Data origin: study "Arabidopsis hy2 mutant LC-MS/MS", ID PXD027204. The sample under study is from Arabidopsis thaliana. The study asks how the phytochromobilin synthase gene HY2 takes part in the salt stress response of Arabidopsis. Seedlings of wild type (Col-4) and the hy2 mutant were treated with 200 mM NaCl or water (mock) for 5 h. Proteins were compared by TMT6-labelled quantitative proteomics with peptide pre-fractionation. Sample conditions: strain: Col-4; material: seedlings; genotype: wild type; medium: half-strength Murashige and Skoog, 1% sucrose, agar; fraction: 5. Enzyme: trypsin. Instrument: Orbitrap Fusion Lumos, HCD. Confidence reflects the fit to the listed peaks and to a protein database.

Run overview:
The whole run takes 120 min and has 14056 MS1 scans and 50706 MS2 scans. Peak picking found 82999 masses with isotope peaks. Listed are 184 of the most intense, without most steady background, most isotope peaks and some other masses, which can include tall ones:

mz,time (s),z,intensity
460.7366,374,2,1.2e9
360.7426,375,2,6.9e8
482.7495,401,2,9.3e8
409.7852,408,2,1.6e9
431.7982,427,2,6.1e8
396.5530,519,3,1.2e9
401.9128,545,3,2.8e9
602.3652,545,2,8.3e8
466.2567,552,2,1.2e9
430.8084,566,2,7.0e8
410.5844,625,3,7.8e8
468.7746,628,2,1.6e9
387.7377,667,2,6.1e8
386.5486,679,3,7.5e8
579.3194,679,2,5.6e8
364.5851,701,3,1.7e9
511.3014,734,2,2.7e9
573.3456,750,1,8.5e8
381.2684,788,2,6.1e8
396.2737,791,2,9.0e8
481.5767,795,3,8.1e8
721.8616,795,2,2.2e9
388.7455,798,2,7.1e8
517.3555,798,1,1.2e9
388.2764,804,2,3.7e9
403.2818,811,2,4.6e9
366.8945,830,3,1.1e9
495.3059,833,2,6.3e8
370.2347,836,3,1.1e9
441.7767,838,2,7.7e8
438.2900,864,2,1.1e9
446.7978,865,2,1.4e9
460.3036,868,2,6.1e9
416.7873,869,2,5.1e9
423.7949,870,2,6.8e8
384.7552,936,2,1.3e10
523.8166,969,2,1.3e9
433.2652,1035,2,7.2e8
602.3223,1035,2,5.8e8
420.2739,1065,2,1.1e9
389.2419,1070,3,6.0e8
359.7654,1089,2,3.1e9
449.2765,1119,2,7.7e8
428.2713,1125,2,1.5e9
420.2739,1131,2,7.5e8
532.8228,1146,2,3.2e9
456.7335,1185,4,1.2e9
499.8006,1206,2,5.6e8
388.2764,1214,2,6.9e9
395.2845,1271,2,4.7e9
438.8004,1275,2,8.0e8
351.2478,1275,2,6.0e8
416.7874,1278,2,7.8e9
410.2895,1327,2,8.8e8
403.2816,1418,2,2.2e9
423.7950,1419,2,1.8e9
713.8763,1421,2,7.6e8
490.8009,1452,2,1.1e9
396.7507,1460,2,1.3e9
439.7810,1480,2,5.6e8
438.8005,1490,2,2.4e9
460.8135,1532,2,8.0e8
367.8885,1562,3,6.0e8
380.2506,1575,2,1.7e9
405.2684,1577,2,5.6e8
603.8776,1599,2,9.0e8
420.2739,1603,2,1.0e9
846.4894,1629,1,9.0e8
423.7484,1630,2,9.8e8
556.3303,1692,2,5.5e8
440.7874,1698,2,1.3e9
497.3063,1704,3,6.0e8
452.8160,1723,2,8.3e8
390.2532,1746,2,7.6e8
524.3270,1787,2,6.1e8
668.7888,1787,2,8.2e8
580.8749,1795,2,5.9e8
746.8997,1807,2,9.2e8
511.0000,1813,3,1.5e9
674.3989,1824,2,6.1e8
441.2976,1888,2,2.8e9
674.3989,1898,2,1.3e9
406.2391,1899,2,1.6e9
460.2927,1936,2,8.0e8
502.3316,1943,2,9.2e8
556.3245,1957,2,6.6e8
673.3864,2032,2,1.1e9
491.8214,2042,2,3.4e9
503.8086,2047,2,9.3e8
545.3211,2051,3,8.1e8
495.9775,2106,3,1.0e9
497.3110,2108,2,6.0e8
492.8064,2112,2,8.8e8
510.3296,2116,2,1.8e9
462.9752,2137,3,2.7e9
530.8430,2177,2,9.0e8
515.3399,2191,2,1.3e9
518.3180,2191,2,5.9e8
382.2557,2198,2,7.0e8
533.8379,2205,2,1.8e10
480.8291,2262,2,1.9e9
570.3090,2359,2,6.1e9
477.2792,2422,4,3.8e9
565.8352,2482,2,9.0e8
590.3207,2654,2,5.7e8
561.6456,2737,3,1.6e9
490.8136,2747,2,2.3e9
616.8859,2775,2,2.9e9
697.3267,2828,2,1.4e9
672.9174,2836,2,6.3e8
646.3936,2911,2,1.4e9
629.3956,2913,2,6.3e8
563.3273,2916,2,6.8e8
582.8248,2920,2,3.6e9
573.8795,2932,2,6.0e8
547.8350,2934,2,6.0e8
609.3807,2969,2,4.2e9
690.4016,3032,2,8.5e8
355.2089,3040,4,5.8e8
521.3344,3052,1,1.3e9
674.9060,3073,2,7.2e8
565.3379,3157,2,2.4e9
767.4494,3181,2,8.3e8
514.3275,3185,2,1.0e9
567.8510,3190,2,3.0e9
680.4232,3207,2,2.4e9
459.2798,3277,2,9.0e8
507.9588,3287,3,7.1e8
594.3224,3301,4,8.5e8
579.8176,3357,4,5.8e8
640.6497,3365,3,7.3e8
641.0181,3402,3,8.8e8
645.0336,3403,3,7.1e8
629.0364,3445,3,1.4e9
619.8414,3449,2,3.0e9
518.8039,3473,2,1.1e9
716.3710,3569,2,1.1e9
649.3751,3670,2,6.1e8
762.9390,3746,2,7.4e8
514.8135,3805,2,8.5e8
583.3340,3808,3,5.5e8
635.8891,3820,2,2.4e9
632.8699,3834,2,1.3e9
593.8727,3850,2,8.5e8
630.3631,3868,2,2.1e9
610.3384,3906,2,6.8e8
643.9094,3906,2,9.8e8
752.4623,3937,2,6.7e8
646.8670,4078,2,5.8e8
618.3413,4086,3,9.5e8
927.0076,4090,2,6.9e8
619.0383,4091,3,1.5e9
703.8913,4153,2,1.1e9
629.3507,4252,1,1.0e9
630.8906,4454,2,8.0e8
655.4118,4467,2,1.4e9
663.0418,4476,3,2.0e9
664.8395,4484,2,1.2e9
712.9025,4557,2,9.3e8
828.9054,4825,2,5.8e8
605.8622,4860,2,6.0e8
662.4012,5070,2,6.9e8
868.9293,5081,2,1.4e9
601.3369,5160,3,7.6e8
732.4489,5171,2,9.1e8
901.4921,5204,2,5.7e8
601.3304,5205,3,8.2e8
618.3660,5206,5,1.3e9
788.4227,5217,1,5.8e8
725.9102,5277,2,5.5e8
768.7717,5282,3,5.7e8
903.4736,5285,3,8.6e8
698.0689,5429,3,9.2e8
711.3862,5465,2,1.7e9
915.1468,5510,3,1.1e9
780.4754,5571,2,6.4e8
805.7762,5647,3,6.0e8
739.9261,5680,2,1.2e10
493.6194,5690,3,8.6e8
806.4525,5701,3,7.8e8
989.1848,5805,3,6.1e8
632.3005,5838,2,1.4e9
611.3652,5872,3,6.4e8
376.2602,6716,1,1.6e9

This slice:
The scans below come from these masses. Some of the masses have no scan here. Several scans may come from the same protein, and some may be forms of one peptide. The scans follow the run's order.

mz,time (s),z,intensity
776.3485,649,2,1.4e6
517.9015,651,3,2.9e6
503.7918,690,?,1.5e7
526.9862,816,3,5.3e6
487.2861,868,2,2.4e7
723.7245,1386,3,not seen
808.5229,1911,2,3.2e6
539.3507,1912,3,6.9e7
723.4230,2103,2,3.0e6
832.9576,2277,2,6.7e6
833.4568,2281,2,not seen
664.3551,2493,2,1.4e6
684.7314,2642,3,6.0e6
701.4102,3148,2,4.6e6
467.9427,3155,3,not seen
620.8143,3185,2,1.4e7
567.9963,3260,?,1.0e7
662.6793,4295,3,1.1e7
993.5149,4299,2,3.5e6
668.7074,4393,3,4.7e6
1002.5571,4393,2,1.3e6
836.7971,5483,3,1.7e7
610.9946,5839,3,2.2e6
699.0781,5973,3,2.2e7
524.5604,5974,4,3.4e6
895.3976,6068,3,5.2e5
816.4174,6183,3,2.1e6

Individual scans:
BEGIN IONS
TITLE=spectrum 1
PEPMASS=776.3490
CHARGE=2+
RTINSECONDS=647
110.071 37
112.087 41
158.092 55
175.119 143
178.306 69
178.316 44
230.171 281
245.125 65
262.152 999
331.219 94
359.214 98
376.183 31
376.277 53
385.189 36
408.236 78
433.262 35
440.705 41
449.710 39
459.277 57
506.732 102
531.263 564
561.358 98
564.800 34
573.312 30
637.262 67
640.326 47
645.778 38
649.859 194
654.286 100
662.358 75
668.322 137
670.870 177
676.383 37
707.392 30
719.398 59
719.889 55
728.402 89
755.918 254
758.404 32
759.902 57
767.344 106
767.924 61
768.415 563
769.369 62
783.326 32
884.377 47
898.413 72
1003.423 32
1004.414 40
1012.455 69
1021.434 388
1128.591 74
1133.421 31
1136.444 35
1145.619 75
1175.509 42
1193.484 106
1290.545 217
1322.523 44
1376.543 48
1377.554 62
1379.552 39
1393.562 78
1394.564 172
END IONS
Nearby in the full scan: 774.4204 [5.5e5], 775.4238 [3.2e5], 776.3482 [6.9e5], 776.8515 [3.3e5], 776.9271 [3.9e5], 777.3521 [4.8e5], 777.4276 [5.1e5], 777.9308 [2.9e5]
Peak assignments:
y1 +R 175.12
y2 +S 262.15
y5 +NYD 654.29
y6 +E 783.33
y7 +T 884.38
y8 +H 1021.43
y10 +GD 1193.48
b1 +(tmt)-E 359.21
b3 +GD 531.26
b4 +H 668.32
b5 +T 769.37
b5 2+ 385.19
b6 +E 898.41
b6 2+ 449.71
b7 +N 1012.46
b7 2+ 506.73
b8 +Y 1175.51
b9 +D 1290.55
b9 2+ 645.78
y1-NH3 158.09
y2-NH3 245.13
y5-NH3 637.26
y8-H2O 1003.42
y8-NH3 1004.41
b5-H2O 2+ 376.18
b6-H2O 2+ 440.71
a1 331.22
a4 640.33
parent-H2O 2+ 767.34
immonium H 110.07
immonium R-NH3 112.09
cleaved tag 230.17
Sequence: (tmt)-EGDHTENYDSR
Match probability: 0.99
Source protein: Auxilin-related protein 2 (At4g12770, Q0WQ57) (or a close relative)

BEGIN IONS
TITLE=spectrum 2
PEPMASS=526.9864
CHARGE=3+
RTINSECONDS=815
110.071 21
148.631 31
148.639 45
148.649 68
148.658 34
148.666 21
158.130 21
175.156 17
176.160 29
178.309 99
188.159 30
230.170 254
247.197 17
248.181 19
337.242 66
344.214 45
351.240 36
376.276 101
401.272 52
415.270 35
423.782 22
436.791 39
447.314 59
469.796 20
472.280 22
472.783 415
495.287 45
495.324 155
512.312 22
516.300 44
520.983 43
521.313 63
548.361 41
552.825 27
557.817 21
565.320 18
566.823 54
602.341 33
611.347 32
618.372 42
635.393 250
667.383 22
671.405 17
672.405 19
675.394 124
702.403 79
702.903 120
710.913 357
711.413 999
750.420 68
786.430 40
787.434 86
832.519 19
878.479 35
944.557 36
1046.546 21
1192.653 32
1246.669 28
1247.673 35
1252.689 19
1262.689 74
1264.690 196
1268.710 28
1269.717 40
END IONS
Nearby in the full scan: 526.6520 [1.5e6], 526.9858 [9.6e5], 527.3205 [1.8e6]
Peak assignments:
y1 +K(tmt) 376.28
y2 +A 447.31
y3 +T 548.36
y4 +S 635.39
y5 +D 750.42
y6 +Q 878.48
y7 2+ +K(tmt) 618.37
b1 +(tmt)-N 344.21
b2 2+ +K(tmt) 351.24
b3 2+ +Q 415.27
b4 +D 944.56
b4 2+ 472.78
b5 2+ +S 516.30
b6 2+ +T 566.82
b7 2+ +A 602.34
b6-H2O 2+ 557.82
parent-H2O 3+ 520.98
parent-NH3 3+ 521.31
cleaved tag 230.17
Sequence: (tmt)-NK(tmt)QDSTAK(tmt)
Match probability: 0.99
Source protein: Serine--tRNA ligase, cytoplasmic (At5g27470, Q39230)

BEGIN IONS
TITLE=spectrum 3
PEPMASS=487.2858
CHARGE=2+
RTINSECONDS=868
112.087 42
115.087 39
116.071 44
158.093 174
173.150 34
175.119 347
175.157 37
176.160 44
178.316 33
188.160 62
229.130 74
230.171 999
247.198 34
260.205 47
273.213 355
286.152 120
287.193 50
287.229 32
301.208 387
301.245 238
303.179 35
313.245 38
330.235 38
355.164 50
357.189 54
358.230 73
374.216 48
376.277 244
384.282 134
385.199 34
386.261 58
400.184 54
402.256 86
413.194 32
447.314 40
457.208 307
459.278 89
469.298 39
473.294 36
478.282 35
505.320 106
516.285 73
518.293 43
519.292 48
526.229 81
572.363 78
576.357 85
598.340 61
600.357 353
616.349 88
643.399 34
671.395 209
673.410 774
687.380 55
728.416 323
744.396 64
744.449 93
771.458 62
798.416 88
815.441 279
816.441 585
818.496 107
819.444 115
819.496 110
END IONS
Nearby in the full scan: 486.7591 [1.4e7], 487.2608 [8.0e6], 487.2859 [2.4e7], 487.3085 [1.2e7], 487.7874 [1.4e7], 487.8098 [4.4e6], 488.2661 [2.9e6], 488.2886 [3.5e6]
Peak assignments:
y1 +R 175.12
y3 +GA 303.18
y4 +A 374.22
y6 +EI 616.35
y7 +A 687.38
b1 +(tmt)-G 287.19
b2 +A 358.23
b4 +EI 600.36
b5 +A 671.40
b6 +G 728.42
y1-NH3 158.09
y2-NH3 229.13
y3-NH3 286.15
y4-NH3 357.19
a2 330.24
a3 459.28
a4 572.36
a5 643.40
parent-H2O 2+ 478.28
immonium R-NH3 112.09
cleaved tag 230.17
Sequence: (tmt)-GAEIAGAR
Match probability: 0.99
Source protein: Serine--tRNA ligase, cytoplasmic (At5g27470, Q39230)

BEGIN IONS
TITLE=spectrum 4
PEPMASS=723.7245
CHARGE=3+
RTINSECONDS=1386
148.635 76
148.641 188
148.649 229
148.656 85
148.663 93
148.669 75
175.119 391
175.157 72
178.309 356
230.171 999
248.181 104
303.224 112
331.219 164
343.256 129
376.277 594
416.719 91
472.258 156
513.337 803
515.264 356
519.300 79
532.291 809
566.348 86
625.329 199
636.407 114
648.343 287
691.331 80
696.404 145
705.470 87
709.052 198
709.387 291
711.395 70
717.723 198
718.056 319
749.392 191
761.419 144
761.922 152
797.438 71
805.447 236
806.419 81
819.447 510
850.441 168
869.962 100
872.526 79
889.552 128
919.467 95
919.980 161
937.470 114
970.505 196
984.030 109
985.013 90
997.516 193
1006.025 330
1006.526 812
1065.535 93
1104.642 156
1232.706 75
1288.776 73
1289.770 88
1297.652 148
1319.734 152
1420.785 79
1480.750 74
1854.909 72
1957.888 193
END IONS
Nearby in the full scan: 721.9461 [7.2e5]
Peak assignments:
y1 +R 175.12
y4 +PPY 532.29
y5 +K(tmt) 889.55
y7 +SQ 1104.64
y8 +Q 1232.71
y9 +S 1319.73
y10 +T 1420.79
y11 2+ +T 761.42
y14 2+ +TSE 919.98
b1 +(tmt)-T 331.22
b3 +TS 519.30
b4 +E 648.34
b5 +T 749.39
b6 +T 850.44
b7 +S 937.47
b8 +Q 1065.54
b11 2+ +SQK(tmt) 819.45
y4-NH3 515.26
y5-NH3 872.53
b7-H2O 919.47
a1 303.22
parent-H2O 3+ 717.72
parent-NH3 3+ 718.06
cleaved tag 230.17
y11 2+ iso1 761.92
Sequence: (tmt)-TTSETTSQSQK(tmt)PPYR
Match probability: 0.99
Source protein: Auxilin-related protein 2 (At4g12770, Q0WQ57)

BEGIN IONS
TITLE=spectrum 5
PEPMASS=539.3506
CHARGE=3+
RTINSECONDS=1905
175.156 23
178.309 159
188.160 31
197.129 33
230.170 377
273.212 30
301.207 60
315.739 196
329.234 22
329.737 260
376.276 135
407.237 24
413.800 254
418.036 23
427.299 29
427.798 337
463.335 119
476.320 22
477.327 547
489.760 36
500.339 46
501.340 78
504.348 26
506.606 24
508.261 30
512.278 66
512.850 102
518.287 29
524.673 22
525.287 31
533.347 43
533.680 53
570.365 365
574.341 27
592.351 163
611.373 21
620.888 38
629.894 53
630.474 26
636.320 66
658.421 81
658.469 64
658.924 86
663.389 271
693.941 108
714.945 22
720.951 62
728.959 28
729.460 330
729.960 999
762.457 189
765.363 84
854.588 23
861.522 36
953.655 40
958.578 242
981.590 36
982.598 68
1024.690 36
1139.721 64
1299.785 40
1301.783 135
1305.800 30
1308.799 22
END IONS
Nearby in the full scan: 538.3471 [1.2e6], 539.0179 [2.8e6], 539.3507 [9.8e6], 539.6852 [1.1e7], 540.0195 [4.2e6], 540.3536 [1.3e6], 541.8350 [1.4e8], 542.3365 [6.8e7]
Peak assignments:
y1 +K(tmt) 376.28
y2 +T 477.33
y3 +D 592.35
y4 +A 663.39
y5 +V 762.46
y6 +V 861.52
y7 +P 958.58
y8 2+ +K(tmt) 658.42
b1 +(tmt)-A 301.21
b2 +K(tmt) 658.47
b2 2+ 329.74
b4 +PV 854.59
b4 2+ 427.80
b5 +V 953.66
b6 +A 1024.69
b6 2+ 512.85
b7 +D 1139.72
b7 2+ 570.37
b8 2+ +T 620.89
y3-H2O 574.34
a1 273.21
a2 630.47
parent-H2O 3+ 533.35
parent-NH3 3+ 533.68
internal PV 197.13
cleaved tag 230.17
y8 2+ iso1 658.92
Sequence: (tmt)-AK(tmt)PVVADTK(tmt)
Match probability: 0.99
Source protein: Serine--tRNA ligase, cytoplasmic (At5g27470, Q39230)

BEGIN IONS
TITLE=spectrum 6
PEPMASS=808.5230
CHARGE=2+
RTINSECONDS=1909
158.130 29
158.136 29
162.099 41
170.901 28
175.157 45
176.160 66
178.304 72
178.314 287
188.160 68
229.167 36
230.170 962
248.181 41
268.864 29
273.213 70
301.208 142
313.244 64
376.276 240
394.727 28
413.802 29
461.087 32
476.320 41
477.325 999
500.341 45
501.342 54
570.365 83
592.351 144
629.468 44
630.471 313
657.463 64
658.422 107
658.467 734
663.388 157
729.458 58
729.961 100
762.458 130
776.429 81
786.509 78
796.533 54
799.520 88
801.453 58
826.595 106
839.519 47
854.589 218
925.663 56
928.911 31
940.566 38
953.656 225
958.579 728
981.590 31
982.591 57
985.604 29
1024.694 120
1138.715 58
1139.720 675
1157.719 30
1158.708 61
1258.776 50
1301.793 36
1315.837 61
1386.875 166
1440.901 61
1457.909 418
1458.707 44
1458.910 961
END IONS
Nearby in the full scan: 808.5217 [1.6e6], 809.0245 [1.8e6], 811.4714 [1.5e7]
Same neutral mass as scan 5, in a different charge state and at about the same time. Recurring here: that scan's b7 2+, y1, y2, y3, y4, y5, y7 and y8 2+.
Peak assignments:
y1 +K(tmt) 376.28
y2 +T 477.33
y3 +D 592.35
y4 +A 663.39
y5 +V 762.46
y7 +PV 958.58
y8 +K(tmt) 1315.84
y8 2+ 658.42
b1 +(tmt)-A 301.21
b2 +K(tmt) 658.47
b4 +PV 854.59
b5 +V 953.66
b6 +A 1024.69
b7 +D 1139.72
b7 2+ 570.37
y7-H2O 940.57
a1 273.21
a2 630.47
a4 826.60
a5 925.66
parent-H2O 2+ 799.52
cleaved tag 230.17
Sequence: (tmt)-AK(tmt)PVVADTK(tmt)
Match probability: 0.99
Source protein: Serine--tRNA ligase, cytoplasmic (At5g27470, Q39230)

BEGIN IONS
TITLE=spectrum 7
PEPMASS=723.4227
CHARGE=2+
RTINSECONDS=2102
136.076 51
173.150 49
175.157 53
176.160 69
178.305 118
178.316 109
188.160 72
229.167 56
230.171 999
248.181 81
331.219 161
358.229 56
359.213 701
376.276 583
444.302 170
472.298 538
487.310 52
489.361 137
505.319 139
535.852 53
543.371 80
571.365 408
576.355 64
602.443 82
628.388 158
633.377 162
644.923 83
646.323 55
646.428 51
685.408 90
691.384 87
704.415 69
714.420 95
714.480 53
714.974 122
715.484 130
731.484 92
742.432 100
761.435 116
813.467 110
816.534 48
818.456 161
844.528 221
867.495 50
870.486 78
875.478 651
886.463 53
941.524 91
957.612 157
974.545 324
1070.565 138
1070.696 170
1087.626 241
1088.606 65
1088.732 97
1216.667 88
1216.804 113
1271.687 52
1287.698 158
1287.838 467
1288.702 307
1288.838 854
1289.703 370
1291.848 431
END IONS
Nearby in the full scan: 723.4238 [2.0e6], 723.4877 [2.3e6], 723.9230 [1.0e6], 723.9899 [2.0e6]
Peak assignments:
y1 +K(tmt) 376.28
y2 +E 505.32
y3 +A 576.36
y4 +G 633.38
y5 +A 704.42
y6 +G 761.44
y7 +G 818.46
y8 +G 875.48
y9 +V 974.55
y10 +L 1087.63
b1 +(tmt)-E 359.21
b2 +L 472.30
b3 +V 571.37
b4 +G 628.39
b5 +G 685.41
b6 +G 742.43
b7 +A 813.47
b8 +G 870.49
b9 +A 941.52
b10 +E 1070.57
y2-H2O 487.31
a1 331.22
a2 444.30
a3 543.37
parent-H2O 2+ 714.42
cleaved tag 230.17
Sequence: (tmt)-ELVGGGAGAEK(tmt)
Match probability: 0.99
Source protein: hypothetical protein (At5g55640, A0A654GBI3)

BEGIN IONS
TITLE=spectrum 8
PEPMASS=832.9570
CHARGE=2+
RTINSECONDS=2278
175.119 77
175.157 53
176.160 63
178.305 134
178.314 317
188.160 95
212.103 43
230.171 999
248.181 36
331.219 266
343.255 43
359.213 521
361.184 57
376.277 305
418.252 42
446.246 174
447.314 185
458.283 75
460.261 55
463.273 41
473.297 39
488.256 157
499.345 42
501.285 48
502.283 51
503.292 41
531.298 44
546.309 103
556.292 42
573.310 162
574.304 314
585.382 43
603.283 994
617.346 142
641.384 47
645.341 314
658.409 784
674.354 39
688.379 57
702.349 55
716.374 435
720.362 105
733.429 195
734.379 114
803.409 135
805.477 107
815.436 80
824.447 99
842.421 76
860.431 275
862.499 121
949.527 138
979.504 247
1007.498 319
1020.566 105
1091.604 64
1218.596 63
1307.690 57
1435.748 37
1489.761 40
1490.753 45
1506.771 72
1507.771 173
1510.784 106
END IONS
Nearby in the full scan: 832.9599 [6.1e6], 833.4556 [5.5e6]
Peak assignments:
y1 +K(tmt) 376.28
y2 +A 447.31
y4 +PN 658.41
y5 +F 805.48
y6 +G 862.50
y7 +S 949.53
y8 +A 1020.57
y9 +A 1091.60
y9 2+ 546.31
b1 +(tmt)-E 359.21
b2 +S 446.25
b3 +Q 574.30
b4 +A 645.34
b5 +A 716.37
b6 +S 803.41
b7 +G 860.43
b8 +F 1007.50
b10 +PN 1218.60
y4-NH3 641.38
b3-H2O 556.29
b7-H2O 842.42
a1 331.22
a2 418.25
a4 617.35
a5 688.38
a8 979.50
parent-NH3 2+ 824.45
internal PN 212.10
cleaved tag 230.17
Sequence: (tmt)-ESQAASGFPNAK(tmt)
Match probability: 0.99
Source protein: T10O24.12 (Q9XIK2)

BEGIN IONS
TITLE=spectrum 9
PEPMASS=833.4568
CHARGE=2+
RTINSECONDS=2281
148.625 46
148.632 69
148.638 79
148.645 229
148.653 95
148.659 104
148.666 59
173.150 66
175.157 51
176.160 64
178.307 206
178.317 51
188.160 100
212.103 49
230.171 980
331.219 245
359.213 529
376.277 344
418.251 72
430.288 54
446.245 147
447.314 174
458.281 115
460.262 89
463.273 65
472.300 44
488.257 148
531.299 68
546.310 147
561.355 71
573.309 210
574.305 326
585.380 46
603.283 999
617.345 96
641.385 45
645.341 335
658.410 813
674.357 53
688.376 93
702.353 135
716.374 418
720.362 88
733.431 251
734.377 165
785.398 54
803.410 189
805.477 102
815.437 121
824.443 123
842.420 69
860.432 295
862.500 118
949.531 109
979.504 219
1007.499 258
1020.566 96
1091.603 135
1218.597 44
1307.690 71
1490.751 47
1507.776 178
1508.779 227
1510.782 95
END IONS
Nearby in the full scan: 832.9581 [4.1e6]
Peak assignments:
y1 +K(tmt) 376.28
y2 +A 447.31
y3 +N 561.36
y4 +P 658.41
y5 +F 805.48
y6 +G 862.50
y7 +S 949.53
y8 +A 1020.57
y9 +A 1091.60
y9 2+ 546.31
b1 +(tmt)-E 359.21
b2 +S 446.25
b3 +Q 574.31
b4 +A 645.34
b5 +A 716.37
b6 +S 803.41
b7 +G 860.43
b8 +F 1007.50
b10 +PN 1218.60
y2-NH3 430.29
y4-NH3 641.39
b6-H2O 785.40
b7-H2O 842.42
a1 331.22
a2 418.25
a4 617.35
a8 979.50
parent-NH3 2+ 824.44
internal PN 212.10
cleaved tag 230.17
Sequence: (tmt)-ESQAASGFPNAK(tmt) selected as M+1
Match probability: 0.99
Source protein: T10O24.12 (Q9XIK2)

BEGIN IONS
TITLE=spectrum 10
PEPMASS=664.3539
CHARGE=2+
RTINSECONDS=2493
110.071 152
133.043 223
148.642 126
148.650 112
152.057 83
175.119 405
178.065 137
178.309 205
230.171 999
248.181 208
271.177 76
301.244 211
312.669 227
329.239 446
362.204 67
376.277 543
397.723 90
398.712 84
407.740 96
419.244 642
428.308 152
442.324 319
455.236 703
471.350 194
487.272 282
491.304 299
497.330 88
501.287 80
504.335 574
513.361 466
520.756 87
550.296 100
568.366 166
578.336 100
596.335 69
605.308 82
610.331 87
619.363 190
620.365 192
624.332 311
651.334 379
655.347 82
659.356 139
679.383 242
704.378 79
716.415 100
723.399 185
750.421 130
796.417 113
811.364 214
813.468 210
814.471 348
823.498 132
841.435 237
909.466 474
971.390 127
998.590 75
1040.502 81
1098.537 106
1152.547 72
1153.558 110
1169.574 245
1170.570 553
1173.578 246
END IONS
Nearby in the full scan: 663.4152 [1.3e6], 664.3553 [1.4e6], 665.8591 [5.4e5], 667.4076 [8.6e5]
Peak assignments:
y1 +R 175.12
y3 +ML 419.24
y5 +AD 605.31
y6 +V 704.38
y7 +H 841.44
b3 +(tmt)-GAE 487.27
b4 +H 624.33
b5 +V 723.40
b5 2+ 362.20
b6 2+ +A 397.72
b7 +D 909.47
b7 2+ 455.24
b8 +M 1040.50
b8 2+ 520.76
y2-NH3 271.18
a4 596.34
parent-H2O 2+ 655.35
immonium H 110.07
cleaved tag 230.17
Sequence: (tmt)-GAEHVADMLR
Match probability: 0.99
Source protein: T10O24.12 (Q9XIK2)

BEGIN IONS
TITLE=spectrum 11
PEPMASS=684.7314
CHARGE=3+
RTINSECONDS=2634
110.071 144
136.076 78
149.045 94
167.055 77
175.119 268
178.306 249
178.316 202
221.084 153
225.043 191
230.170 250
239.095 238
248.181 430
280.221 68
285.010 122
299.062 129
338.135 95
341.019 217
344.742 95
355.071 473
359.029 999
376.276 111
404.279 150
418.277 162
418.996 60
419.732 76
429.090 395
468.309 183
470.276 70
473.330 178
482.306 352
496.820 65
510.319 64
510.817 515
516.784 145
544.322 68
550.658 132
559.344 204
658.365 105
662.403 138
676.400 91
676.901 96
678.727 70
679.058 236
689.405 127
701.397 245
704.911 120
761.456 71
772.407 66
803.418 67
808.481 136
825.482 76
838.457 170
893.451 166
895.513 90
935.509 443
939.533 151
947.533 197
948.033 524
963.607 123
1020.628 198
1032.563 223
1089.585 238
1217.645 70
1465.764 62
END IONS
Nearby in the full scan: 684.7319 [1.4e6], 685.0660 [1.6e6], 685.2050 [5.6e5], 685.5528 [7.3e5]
Peak assignments: nothing assigned
Sequence: no confident match

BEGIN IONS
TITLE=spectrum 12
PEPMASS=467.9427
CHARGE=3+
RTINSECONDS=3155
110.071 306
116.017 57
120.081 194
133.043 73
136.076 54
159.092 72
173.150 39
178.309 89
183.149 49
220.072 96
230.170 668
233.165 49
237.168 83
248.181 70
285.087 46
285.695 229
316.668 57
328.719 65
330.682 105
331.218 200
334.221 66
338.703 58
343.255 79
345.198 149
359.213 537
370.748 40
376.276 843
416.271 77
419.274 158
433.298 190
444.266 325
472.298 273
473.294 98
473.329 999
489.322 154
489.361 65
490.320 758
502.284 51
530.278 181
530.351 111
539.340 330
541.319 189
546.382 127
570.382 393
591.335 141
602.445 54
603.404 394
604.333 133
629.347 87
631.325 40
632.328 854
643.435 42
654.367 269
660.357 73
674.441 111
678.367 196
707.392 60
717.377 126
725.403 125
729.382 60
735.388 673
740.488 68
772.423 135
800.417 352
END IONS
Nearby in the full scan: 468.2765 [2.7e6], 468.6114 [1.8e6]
Peak assignments:
y1 +K(tmt) 376.28
y2 +P 473.33
y2 2+ 237.17
y3 +P 570.38
y3 2+ 285.70
y4 2+ +P 334.22
b1 +(tmt)-D 345.20
b2 +V 444.27
b3 +F 591.34
b4 +S 678.37
b5 +G 735.39
b4-H2O 660.36
b5-H2O 717.38
a2 416.27
a5 707.39
immonium F 120.08
cleaved tag 230.17
Sequence: (tmt)-DVFSGPPPK(tmt)
Match probability: 0.99
Source protein: Auxilin-related protein 2 (At4g12770, Q0WQ57)

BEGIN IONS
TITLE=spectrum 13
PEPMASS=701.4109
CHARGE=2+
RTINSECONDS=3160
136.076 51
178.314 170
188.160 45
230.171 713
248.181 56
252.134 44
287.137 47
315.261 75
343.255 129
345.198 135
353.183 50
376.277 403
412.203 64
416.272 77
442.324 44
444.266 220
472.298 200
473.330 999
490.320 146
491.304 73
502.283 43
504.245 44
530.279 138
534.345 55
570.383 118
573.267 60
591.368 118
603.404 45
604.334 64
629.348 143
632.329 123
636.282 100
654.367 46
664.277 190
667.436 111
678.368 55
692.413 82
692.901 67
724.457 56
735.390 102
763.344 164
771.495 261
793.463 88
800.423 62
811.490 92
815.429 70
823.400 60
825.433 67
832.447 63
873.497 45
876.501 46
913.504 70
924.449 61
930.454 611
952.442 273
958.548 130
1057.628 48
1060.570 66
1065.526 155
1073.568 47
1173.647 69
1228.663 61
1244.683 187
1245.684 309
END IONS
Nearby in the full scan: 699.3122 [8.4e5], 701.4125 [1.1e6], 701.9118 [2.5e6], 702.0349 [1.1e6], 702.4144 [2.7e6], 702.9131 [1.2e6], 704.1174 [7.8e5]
Same neutral mass as scan 12, at another charge and at about the same time. Recurring here: scan 12's b1, b2, b4, b5, y1, y2 and y3.
Peak assignments:
y1 +K(tmt) 376.28
y2 +P 473.33
y3 +P 570.38
y4 +P 667.44
y5 +G 724.46
y6 +S 811.49
y8 +VF 1057.63
b1 +(tmt)-D 345.20
b2 +V 444.27
b4 +FS 678.37
b5 +G 735.39
b6 +P 832.45
a2 416.27
parent-H2O 2+ 692.41
parent-NH3 2+ 692.90
internal GPP 252.13
cleaved tag 230.17
Sequence: (tmt)-DVFSGPPPK(tmt)
Match probability: 0.99
Source protein: Auxilin-related protein 2 (At4g12770, Q0WQ57)
Likely co-fragmented peptide: (tmt)-LEC(cam)PAINK(tmt) (2+), giving b2 472.30, y2 490.32, y3 603.40, b3 632.33, y5 771.50, b5 800.42, b6 913.50, y7 1060.57

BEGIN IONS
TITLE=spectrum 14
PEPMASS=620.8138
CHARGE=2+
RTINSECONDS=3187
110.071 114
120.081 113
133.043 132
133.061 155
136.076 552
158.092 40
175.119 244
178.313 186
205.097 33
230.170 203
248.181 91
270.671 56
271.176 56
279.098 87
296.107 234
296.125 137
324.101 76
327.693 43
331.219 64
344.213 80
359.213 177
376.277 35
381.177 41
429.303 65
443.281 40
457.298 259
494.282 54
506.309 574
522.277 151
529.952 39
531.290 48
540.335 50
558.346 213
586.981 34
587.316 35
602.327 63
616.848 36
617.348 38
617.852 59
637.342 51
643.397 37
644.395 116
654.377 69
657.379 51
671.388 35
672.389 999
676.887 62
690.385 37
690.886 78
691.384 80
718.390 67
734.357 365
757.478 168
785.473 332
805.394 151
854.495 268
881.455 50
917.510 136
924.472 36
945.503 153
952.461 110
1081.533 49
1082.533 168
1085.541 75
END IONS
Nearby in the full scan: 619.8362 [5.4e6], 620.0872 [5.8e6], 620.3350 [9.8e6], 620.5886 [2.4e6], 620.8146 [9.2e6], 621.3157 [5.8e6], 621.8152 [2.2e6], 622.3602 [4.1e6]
Peak assignments:
y1 +N 133.06
y2 +Y 296.13
b2 +(tmt)-GG 344.21
b3 +I 457.30
b4 +T 558.35
b5 +N 672.39
b6 +I 785.47
b7 +C(cam) 945.50
y2-NH3 279.10
b4-H2O 540.34
b5-H2O 654.38
a3 429.30
a5 644.40
a6 757.48
a7 917.51
immonium C(cam) 133.04
immonium Y 136.08
cleaved tag 230.17
Sequence: (tmt)-GGITNIC(cam)YN
Match probability: 0.99
Source protein: Acetyl-coenzyme A synthetase, chloroplastic/glyoxysomal (ACS, B9DGD6)

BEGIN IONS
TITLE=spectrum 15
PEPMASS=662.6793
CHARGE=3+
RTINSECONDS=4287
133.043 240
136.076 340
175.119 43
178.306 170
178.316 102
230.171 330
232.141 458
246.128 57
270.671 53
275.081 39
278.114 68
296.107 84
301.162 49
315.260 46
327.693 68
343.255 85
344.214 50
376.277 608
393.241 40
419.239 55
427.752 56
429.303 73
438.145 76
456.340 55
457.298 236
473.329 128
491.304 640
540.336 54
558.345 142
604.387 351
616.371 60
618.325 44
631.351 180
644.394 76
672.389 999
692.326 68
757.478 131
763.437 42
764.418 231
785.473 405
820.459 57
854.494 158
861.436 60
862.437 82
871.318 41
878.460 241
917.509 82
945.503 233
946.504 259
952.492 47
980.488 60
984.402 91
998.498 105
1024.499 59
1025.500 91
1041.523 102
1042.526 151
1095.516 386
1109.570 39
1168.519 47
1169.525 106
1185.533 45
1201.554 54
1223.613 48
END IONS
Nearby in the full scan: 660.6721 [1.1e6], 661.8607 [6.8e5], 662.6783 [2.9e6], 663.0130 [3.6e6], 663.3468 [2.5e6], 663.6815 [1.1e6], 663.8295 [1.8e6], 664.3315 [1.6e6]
Compared with scan 14, this peptide measures about 745.40 Da heavier. Recurring here: scan 14's b2, b3, b4, b5, b6 and b7. Moved by the same mass: that scan's y1 to 878.46 (y5 here), y2 to 1041.52 (y6 here).
Peak assignments:
y1 +K(tmt) 376.28
y2 +D 491.30
y3 +L 604.39
y4 +C(cam) 764.42
y5 +N 878.46
y6 +Y 1041.52
y7 +C(cam) 1201.55
b2 +(tmt)-GG 344.21
b3 +I 457.30
b4 +T 558.35
b5 +N 672.39
b6 +I 785.47
b7 +C(cam) 945.50
y5-NH3 861.44
y6-NH3 1024.50
b4-H2O 540.34
a3 429.30
a5 644.39
a6 757.48
a7 917.51
internal NC(cam) 275.08
internal YN 278.11
internal C(cam)YN 438.15
immonium C(cam) 133.04
immonium Y 136.08
cleaved tag 230.17
b7 iso1 946.50
Sequence: (tmt)-GGITNIC(cam)YNC(cam)LDK(tmt)
Match probability: 0.99
Source protein: Acetyl-coenzyme A synthetase, chloroplastic/glyoxysomal (ACS, B9DGD6)

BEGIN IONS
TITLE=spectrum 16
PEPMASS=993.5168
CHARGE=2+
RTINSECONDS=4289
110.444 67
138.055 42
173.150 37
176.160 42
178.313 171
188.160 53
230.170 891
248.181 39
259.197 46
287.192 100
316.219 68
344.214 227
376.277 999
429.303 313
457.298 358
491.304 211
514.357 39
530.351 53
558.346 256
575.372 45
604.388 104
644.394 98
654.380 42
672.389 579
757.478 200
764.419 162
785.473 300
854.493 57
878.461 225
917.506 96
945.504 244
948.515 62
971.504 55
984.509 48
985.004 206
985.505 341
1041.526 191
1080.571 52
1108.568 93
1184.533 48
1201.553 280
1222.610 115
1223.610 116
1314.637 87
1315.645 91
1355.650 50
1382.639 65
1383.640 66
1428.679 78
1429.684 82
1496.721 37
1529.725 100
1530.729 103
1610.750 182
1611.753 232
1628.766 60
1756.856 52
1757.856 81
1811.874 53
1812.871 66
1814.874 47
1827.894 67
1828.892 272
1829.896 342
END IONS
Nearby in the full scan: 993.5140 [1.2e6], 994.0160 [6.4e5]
Same neutral mass as scan 15, at another charge and at about the same time. Shared peaks include scan 15's b7, y1, y2, y3, y4, y5, y6 and y7.
Peak assignments:
y1 +K(tmt) 376.28
y2 +D 491.30
y3 +L 604.39
y4 +C(cam) 764.42
y5 +N 878.46
y6 +Y 1041.53
y7 +C(cam) 1201.55
y8 +I 1314.64
y9 +N 1428.68
y10 +T 1529.73
b1 +(tmt)-G 287.19
b2 +G 344.21
b3 +I 457.30
b4 +T 558.35
b5 +N 672.39
b6 +I 785.47
b7 +C(cam) 945.50
b8 +Y 1108.57
b9 +N 1222.61
b10 +C(cam) 1382.64
b12 +LD 1610.75
y7-NH3 1184.53
b5-H2O 654.38
a1 259.20
a2 316.22
a3 429.30
a4 530.35
a5 644.39
a6 757.48
a7 917.51
a8 1080.57
parent-H2O 2+ 984.51
parent-NH3 2+ 985.00
cleaved tag 230.17
parent-NH3 2+ iso1 985.51
b9 iso1 1223.61
y8 iso1 1315.65
b10 iso1 1383.64
y9 iso1 1429.68
y10 iso1 1530.73
b12 iso1 1611.75
Sequence: (tmt)-GGITNIC(cam)YNC(cam)LDK(tmt)
Match probability: 0.99
Source protein: Acetyl-coenzyme A synthetase, chloroplastic/glyoxysomal (ACS, B9DGD6)

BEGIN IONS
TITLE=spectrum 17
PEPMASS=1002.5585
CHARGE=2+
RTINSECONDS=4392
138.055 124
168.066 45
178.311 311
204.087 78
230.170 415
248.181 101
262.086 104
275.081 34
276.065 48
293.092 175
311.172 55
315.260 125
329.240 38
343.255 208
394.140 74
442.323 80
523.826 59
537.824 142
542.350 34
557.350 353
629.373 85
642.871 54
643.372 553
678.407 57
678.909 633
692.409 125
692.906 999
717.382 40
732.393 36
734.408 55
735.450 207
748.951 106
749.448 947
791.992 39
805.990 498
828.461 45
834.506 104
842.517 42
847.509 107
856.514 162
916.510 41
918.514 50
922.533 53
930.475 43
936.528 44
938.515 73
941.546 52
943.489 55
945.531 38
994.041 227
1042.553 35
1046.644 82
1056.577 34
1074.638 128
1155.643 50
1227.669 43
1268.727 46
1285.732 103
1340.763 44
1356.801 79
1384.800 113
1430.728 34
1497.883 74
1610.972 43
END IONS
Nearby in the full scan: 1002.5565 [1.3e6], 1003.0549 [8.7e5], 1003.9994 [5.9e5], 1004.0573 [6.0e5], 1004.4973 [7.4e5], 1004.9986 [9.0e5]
Peak assignments:
y2 +C(cam)N 293.09
y3 +T 394.14
y8 930.48
b1 +(tmt)-I 343.26
b2 +V 442.32
b3 +D 557.35
b4 +C(cam) 717.38
b5 +K(tmt) 1074.64
b7 +PN 1285.73
b7 2+ 643.37
b8 +V 1384.80
b8 2+ 692.91
b9 +I 1497.88
b9 2+ 749.45
b10 +L 1610.97
b10 2+ 805.99
b11 2+ +T 856.51
b12 2+ +C(cam) 936.53
y2-H2O 275.08
y2-NH3 276.07
y10-NH3 1430.73
b11-H2O 2+ 847.51
a1 315.26
a5 1046.64
a8 1356.80
parent-NH3 2+ 994.04
internal TC(cam) 262.09
internal PNV 311.17
internal VDC(cam)K(tmt) 732.39
cleaved tag 230.17
Sequence: (tmt)-IVDC(cam)K(tmt)PNVILTC(cam)N
Match probability: 0.99
Source protein: Acetyl-coenzyme A synthetase, chloroplastic/glyoxysomal (ACS, B9DGD6)

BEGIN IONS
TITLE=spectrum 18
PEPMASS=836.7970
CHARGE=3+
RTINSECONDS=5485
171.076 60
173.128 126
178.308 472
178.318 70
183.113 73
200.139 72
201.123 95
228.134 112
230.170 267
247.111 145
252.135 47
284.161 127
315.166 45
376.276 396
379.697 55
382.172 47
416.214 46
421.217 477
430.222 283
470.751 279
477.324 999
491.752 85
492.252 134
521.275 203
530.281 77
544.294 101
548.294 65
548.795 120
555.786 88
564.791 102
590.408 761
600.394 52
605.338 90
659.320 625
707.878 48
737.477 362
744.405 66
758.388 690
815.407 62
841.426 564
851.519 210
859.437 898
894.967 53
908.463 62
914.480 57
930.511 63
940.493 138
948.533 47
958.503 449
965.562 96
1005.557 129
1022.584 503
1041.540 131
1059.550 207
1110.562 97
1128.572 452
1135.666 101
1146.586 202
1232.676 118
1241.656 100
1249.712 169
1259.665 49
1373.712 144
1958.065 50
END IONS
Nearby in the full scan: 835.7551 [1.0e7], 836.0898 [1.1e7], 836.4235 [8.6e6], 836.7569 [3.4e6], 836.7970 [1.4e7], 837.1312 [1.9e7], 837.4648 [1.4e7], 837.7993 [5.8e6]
Peak assignments:
y1 +K(tmt) 376.28
y2 +T 477.32
y3 +I 590.41
y4 +F 737.48
y5 +N 851.52
y6 +N 965.56
y7 +G 1022.58
y8 +L 1135.67
y9 +N 1249.71
b3 +(tmt)-ANE 544.29
b4 +D 659.32
b5 +V 758.39
b6 +T 859.44
b7 +V 958.50
b8 +T 1059.55
b9 +S 1146.59
b10 +I 1259.67
b11 +N 1373.71
y6-NH3 948.53
y7-NH3 1005.56
y9-NH3 1232.68
b6-H2O 841.43
b7-H2O 940.49
b8-H2O 1041.54
b9-H2O 1128.57
b10-H2O 1241.66
a7 930.51
internal VT-CO 173.13
internal VT-H2O 183.11
internal IN-CO 200.14
internal VT 201.12
internal IN 228.13
internal SIN 315.17
internal TSIN 416.21
cleaved tag 230.17
Sequence: (tmt)-ANEDVTVTSINLGNNFITK(tmt)
Match probability: 0.99
Source protein: T10O24.12 (Q9XIK2)

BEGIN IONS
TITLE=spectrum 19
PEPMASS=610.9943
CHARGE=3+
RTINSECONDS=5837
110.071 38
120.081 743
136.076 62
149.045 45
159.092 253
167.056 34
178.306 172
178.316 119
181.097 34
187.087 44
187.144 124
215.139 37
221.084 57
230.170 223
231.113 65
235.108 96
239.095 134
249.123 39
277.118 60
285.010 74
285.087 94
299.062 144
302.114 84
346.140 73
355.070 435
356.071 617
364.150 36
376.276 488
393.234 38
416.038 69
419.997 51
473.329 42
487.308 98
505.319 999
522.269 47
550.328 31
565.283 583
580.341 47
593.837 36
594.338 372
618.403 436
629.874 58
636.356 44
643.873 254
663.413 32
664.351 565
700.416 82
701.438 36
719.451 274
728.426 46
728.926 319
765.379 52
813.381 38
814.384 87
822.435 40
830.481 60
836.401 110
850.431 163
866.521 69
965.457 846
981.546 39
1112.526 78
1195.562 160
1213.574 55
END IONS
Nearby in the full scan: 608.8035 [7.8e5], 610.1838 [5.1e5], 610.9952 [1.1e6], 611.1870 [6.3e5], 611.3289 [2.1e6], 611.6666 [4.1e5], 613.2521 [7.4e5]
Peak assignments:
y1 +K(tmt) 376.28
y2 +E 505.32
y3 +I 618.40
y4 +T 719.45
y5 +F 866.52
y6 +D 981.55
b1 +(tmt)-Y 393.23
b3 +GD 565.28
b4 +V 664.35
b5 +W 850.43
b6 +D 965.46
b7 +F 1112.53
b8 +T 1213.57
y2-H2O 487.31
y4-H2O 701.44
b8-H2O 1195.56
a4 636.36
a5 822.44
internal TI-CO 187.14
internal TI 215.14
internal FT-H2O 231.11
internal FT 249.12
internal WD 302.11
internal DFT-H2O 346.14
internal DFT 364.15
immonium F 120.08
immonium Y 136.08
immonium W 159.09
cleaved tag 230.17
Sequence: (tmt)-YGDVWDFTIEK(tmt)
Match probability: 0.99
Source protein: Photosynthetic NDH subunit of subcomplex B 5, chloroplastic (PNSB5, Q9FG89)

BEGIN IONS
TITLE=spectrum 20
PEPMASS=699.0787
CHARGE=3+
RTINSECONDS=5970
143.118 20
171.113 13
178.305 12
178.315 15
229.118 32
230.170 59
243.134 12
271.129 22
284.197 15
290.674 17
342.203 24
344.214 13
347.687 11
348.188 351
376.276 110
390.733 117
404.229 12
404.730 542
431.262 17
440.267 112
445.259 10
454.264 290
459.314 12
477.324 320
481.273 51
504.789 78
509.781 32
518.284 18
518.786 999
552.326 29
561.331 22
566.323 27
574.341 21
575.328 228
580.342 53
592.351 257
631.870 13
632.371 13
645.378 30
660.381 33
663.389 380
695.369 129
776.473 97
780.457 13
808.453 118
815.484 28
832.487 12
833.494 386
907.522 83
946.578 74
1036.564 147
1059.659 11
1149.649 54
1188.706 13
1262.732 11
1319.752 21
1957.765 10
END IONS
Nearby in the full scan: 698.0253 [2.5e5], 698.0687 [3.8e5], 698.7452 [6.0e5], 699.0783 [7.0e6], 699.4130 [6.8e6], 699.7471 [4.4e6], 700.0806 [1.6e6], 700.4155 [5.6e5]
Peak assignments:
y1 +K(tmt) 376.28
y2 +T 477.32
y3 +D 592.35
y4 +A 663.39
y5 +I 776.47
y6 +G 833.49
y7 +L 946.58
y8 +L 1059.66
y9 +E 1188.71
b1 +(tmt)-N 344.21
b2 +H 481.27
b3 +V 580.34
b3 2+ 290.67
b4 +D 695.37
b4 2+ 348.19
b5 +L 808.45
b5 2+ 404.73
b6 +V 907.52
b6 2+ 454.26
b7 +E 1036.56
b7 2+ 518.79
b8 +L 1149.65
b8 2+ 575.33
b9 +L 1262.73
b9 2+ 631.87
b10 +G 1319.75
b10 2+ 660.38
y2-H2O 459.31
y3-H2O 574.34
y4-H2O 645.38
y6-H2O 815.48
b6-H2O 2+ 445.26
b7-H2O 2+ 509.78
b8-H2O 2+ 566.32
a5 780.46
internal LG-CO 143.12
internal LG 171.11
internal DL 229.12
internal EL 243.13
internal LLG 284.20
internal LVE 342.20
cleaved tag 230.17
b9 2+ iso1 632.37
Sequence: (tmt)-NHVDLVELLGIADTK(tmt)
Match probability: 0.99
Source protein: Serine--tRNA ligase, cytoplasmic (At5g27470, Q39230)

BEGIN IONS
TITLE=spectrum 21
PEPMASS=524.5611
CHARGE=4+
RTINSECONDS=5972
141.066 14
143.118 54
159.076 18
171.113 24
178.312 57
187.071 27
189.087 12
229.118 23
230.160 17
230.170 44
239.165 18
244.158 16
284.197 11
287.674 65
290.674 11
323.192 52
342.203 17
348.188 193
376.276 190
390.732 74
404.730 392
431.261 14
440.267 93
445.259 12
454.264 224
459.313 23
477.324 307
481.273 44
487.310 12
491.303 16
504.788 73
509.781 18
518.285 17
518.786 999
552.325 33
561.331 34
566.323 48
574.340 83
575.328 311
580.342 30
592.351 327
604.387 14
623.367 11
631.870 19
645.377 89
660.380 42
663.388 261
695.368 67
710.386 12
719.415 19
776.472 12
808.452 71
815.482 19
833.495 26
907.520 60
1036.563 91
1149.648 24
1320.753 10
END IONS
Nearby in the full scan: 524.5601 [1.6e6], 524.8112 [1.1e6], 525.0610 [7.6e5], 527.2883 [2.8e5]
The same neutral mass as scan 20, at another charge and at about the same time. The peaks in common include that scan's b9 2+, b10 2+, y1, y2, y3, y4, y5 and y6.
Peak assignments:
y1 +K(tmt) 376.28
y2 +T 477.32
y2 2+ 239.17
y3 +D 592.35
y4 +A 663.39
y5 +I 776.47
y6 +G 833.50
b2 +(tmt)-NH 481.27
b3 +V 580.34
b3 2+ 290.67
b4 +D 695.37
b4 2+ 348.19
b5 +L 808.45
b5 2+ 404.73
b6 +V 907.52
b6 2+ 454.26
b7 +E 1036.56
b7 2+ 518.79
b8 +L 1149.65
b8 2+ 575.33
b9 2+ +L 631.87
b10 2+ +G 660.38
y2-H2O 459.31
y2-H2O 2+ 230.16
y3-H2O 574.34
y3-H2O 2+ 287.67
y4-H2O 645.38
y4-H2O 2+ 323.19
y6-H2O 815.48
b6-H2O 2+ 445.26
b7-H2O 2+ 509.78
b8-H2O 2+ 566.32
internal LG-CO 143.12
internal AD-CO 159.08
internal LG 171.11
internal AD 187.07
internal DL 229.12
internal LLG 284.20
internal LVE 342.20
cleaved tag 230.17
Sequence: (tmt)-NHVDLVELLGIADTK(tmt)
Match probability: 0.99
Source protein: Serine--tRNA ligase, cytoplasmic (At5g27470, Q39230)

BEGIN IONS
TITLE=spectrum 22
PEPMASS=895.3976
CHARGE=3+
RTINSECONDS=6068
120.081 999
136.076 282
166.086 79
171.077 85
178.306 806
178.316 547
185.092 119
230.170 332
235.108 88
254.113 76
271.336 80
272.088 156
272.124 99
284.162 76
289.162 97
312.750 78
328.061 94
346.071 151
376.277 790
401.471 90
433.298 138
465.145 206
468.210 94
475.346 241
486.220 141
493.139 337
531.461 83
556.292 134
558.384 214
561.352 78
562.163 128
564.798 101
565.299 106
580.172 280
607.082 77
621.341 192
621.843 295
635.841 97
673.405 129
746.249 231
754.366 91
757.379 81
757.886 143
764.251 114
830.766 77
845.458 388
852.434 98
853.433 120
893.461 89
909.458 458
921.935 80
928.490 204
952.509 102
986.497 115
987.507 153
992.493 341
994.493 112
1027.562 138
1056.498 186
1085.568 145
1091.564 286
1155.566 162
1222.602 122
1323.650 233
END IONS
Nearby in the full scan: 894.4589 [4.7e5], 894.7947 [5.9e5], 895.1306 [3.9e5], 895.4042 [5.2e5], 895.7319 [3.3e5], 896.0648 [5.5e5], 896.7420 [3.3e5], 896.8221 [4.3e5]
Peak assignments: nothing assigned
Sequence: unidentified

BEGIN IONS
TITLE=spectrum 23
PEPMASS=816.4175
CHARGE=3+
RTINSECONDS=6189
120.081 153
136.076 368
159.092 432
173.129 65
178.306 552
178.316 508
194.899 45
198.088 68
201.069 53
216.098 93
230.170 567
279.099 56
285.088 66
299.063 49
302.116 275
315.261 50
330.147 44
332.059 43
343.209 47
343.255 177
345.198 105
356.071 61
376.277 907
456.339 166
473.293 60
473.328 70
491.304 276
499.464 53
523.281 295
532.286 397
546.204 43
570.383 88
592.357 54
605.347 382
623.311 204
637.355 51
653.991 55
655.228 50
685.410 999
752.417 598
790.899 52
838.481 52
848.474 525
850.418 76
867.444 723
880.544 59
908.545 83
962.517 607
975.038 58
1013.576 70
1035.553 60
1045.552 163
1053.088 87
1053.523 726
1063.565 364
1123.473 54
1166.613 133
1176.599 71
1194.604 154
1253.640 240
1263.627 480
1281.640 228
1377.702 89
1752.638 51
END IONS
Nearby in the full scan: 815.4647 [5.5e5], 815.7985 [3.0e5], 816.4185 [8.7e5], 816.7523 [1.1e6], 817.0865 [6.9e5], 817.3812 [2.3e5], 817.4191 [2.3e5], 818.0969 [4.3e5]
Peak assignments:
y1 +K(tmt) 376.28
y2 +D 491.30
y3 +N 605.35
y4 +F 752.42
y5 +D 867.44
y6 +W 1053.52
y7 +I 1166.61
y8 +S 1253.64
b1 +(tmt)-L 343.26
b2 +I 456.34
b3 +N 570.38
b4 +D 685.41
b5 +Y 848.47
b6 +N 962.52
b7 +T 1063.57
b8 +M 1194.60
b9 +S 1281.64
y2-H2O 473.29
y5-NH3 850.42
b7-H2O 1045.55
b8-H2O 1176.60
b9-H2O 1263.63
b10-NH3 1377.70
a1 315.26
internal NT-H2O 198.09
internal NT 216.10
internal DY 279.10
internal WD 302.12
immonium F 120.08
immonium Y 136.08
immonium W 159.09
cleaved tag 230.17
Sequence: (tmt)-LINDYNTMSIWDFNDK(tmt)
Match probability: 0.99
Source protein: Photosynthetic NDH subunit of subcomplex B 5, chloroplastic (PNSB5, Q9FG89)

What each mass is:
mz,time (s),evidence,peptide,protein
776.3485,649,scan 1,(tmt)-EGDHTENYDSR,At4g12770 (or a close relative)
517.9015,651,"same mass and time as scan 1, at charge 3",(tmt)-EGDHTENYDSR,At4g12770 (or a close relative)
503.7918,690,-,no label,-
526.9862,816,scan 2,(tmt)-NK(tmt)QDSTAK(tmt),At5g27470
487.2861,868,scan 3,(tmt)-GAEIAGAR,At5g27470
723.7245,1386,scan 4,(tmt)-TTSETTSQSQK(tmt)PPYR,At4g12770
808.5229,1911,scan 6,(tmt)-AK(tmt)PVVADTK(tmt),At5g27470
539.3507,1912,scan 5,(tmt)-AK(tmt)PVVADTK(tmt),At5g27470
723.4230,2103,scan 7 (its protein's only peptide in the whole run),(tmt)-ELVGGGAGAEK(tmt),hypothetical protein (A0A654GBI3) (rests on one peptide)
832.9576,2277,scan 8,(tmt)-ESQAASGFPNAK(tmt),T10O24.12 (Q9XIK2)
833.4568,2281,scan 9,(tmt)-ESQAASGFPNAK(tmt) selected as M+1,T10O24.12 (Q9XIK2)
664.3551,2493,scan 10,(tmt)-GAEHVADMLR,T10O24.12 (Q9XIK2)
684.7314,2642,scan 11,no label,-
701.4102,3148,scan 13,(tmt)-DVFSGPPPK(tmt),At4g12770
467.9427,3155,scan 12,(tmt)-DVFSGPPPK(tmt),At4g12770
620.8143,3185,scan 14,(tmt)-GGITNIC(cam)YN,ACS
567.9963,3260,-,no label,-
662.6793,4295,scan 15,(tmt)-GGITNIC(cam)YNC(cam)LDK(tmt),ACS
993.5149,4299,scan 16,(tmt)-GGITNIC(cam)YNC(cam)LDK(tmt),ACS
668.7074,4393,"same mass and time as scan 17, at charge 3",(tmt)-IVDC(cam)K(tmt)PNVILTC(cam)N,ACS
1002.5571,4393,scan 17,(tmt)-IVDC(cam)K(tmt)PNVILTC(cam)N,ACS
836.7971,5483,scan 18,(tmt)-ANEDVTVTSINLGNNFITK(tmt),T10O24.12 (Q9XIK2)
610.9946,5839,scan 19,(tmt)-YGDVWDFTIEK(tmt),PNSB5
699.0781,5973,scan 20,(tmt)-NHVDLVELLGIADTK(tmt),At5g27470
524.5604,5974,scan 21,(tmt)-NHVDLVELLGIADTK(tmt),At5g27470
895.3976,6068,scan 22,no label,-
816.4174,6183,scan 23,(tmt)-LINDYNTMSIWDFNDK(tmt),PNSB5

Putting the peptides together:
- Scans 1, 4, 12 and 13: 3 peptides of Auxilin-related protein 2 (At4g12770, Q0WQ57). These scans cover residues 71-79, 206-220 and 488-498 of its 891 residues. 1 of the peptides could also come from a close relative.
- Scans 2, 3, 5, 6, 20 and 21: 4 peptides of Serine--tRNA ligase, cytoplasmic (At5g27470, Q39230). These scans cover residues 83-90, 145-159, 161-168 and 437-445 of its 451 residues.
- Scans 8, 9, 10 and 18: 3 peptides of T10O24.12 (Q9XIK2). These scans cover residues 58-69, 571-580 and 638-656 of its 681 residues.
- Scans 14, 15, 16 and 17: 3 peptides of Acetyl-coenzyme A synthetase, chloroplastic/glyoxysomal (ACS, B9DGD6). These scans cover residues 161-173 and 265-277 of its 743 residues.
- Scans 19 and 23: 2 peptides of Photosynthetic NDH subunit of subcomplex B 5, chloroplastic (PNSB5, Q9FG89). These scans cover residues 180-206 of its 212 residues.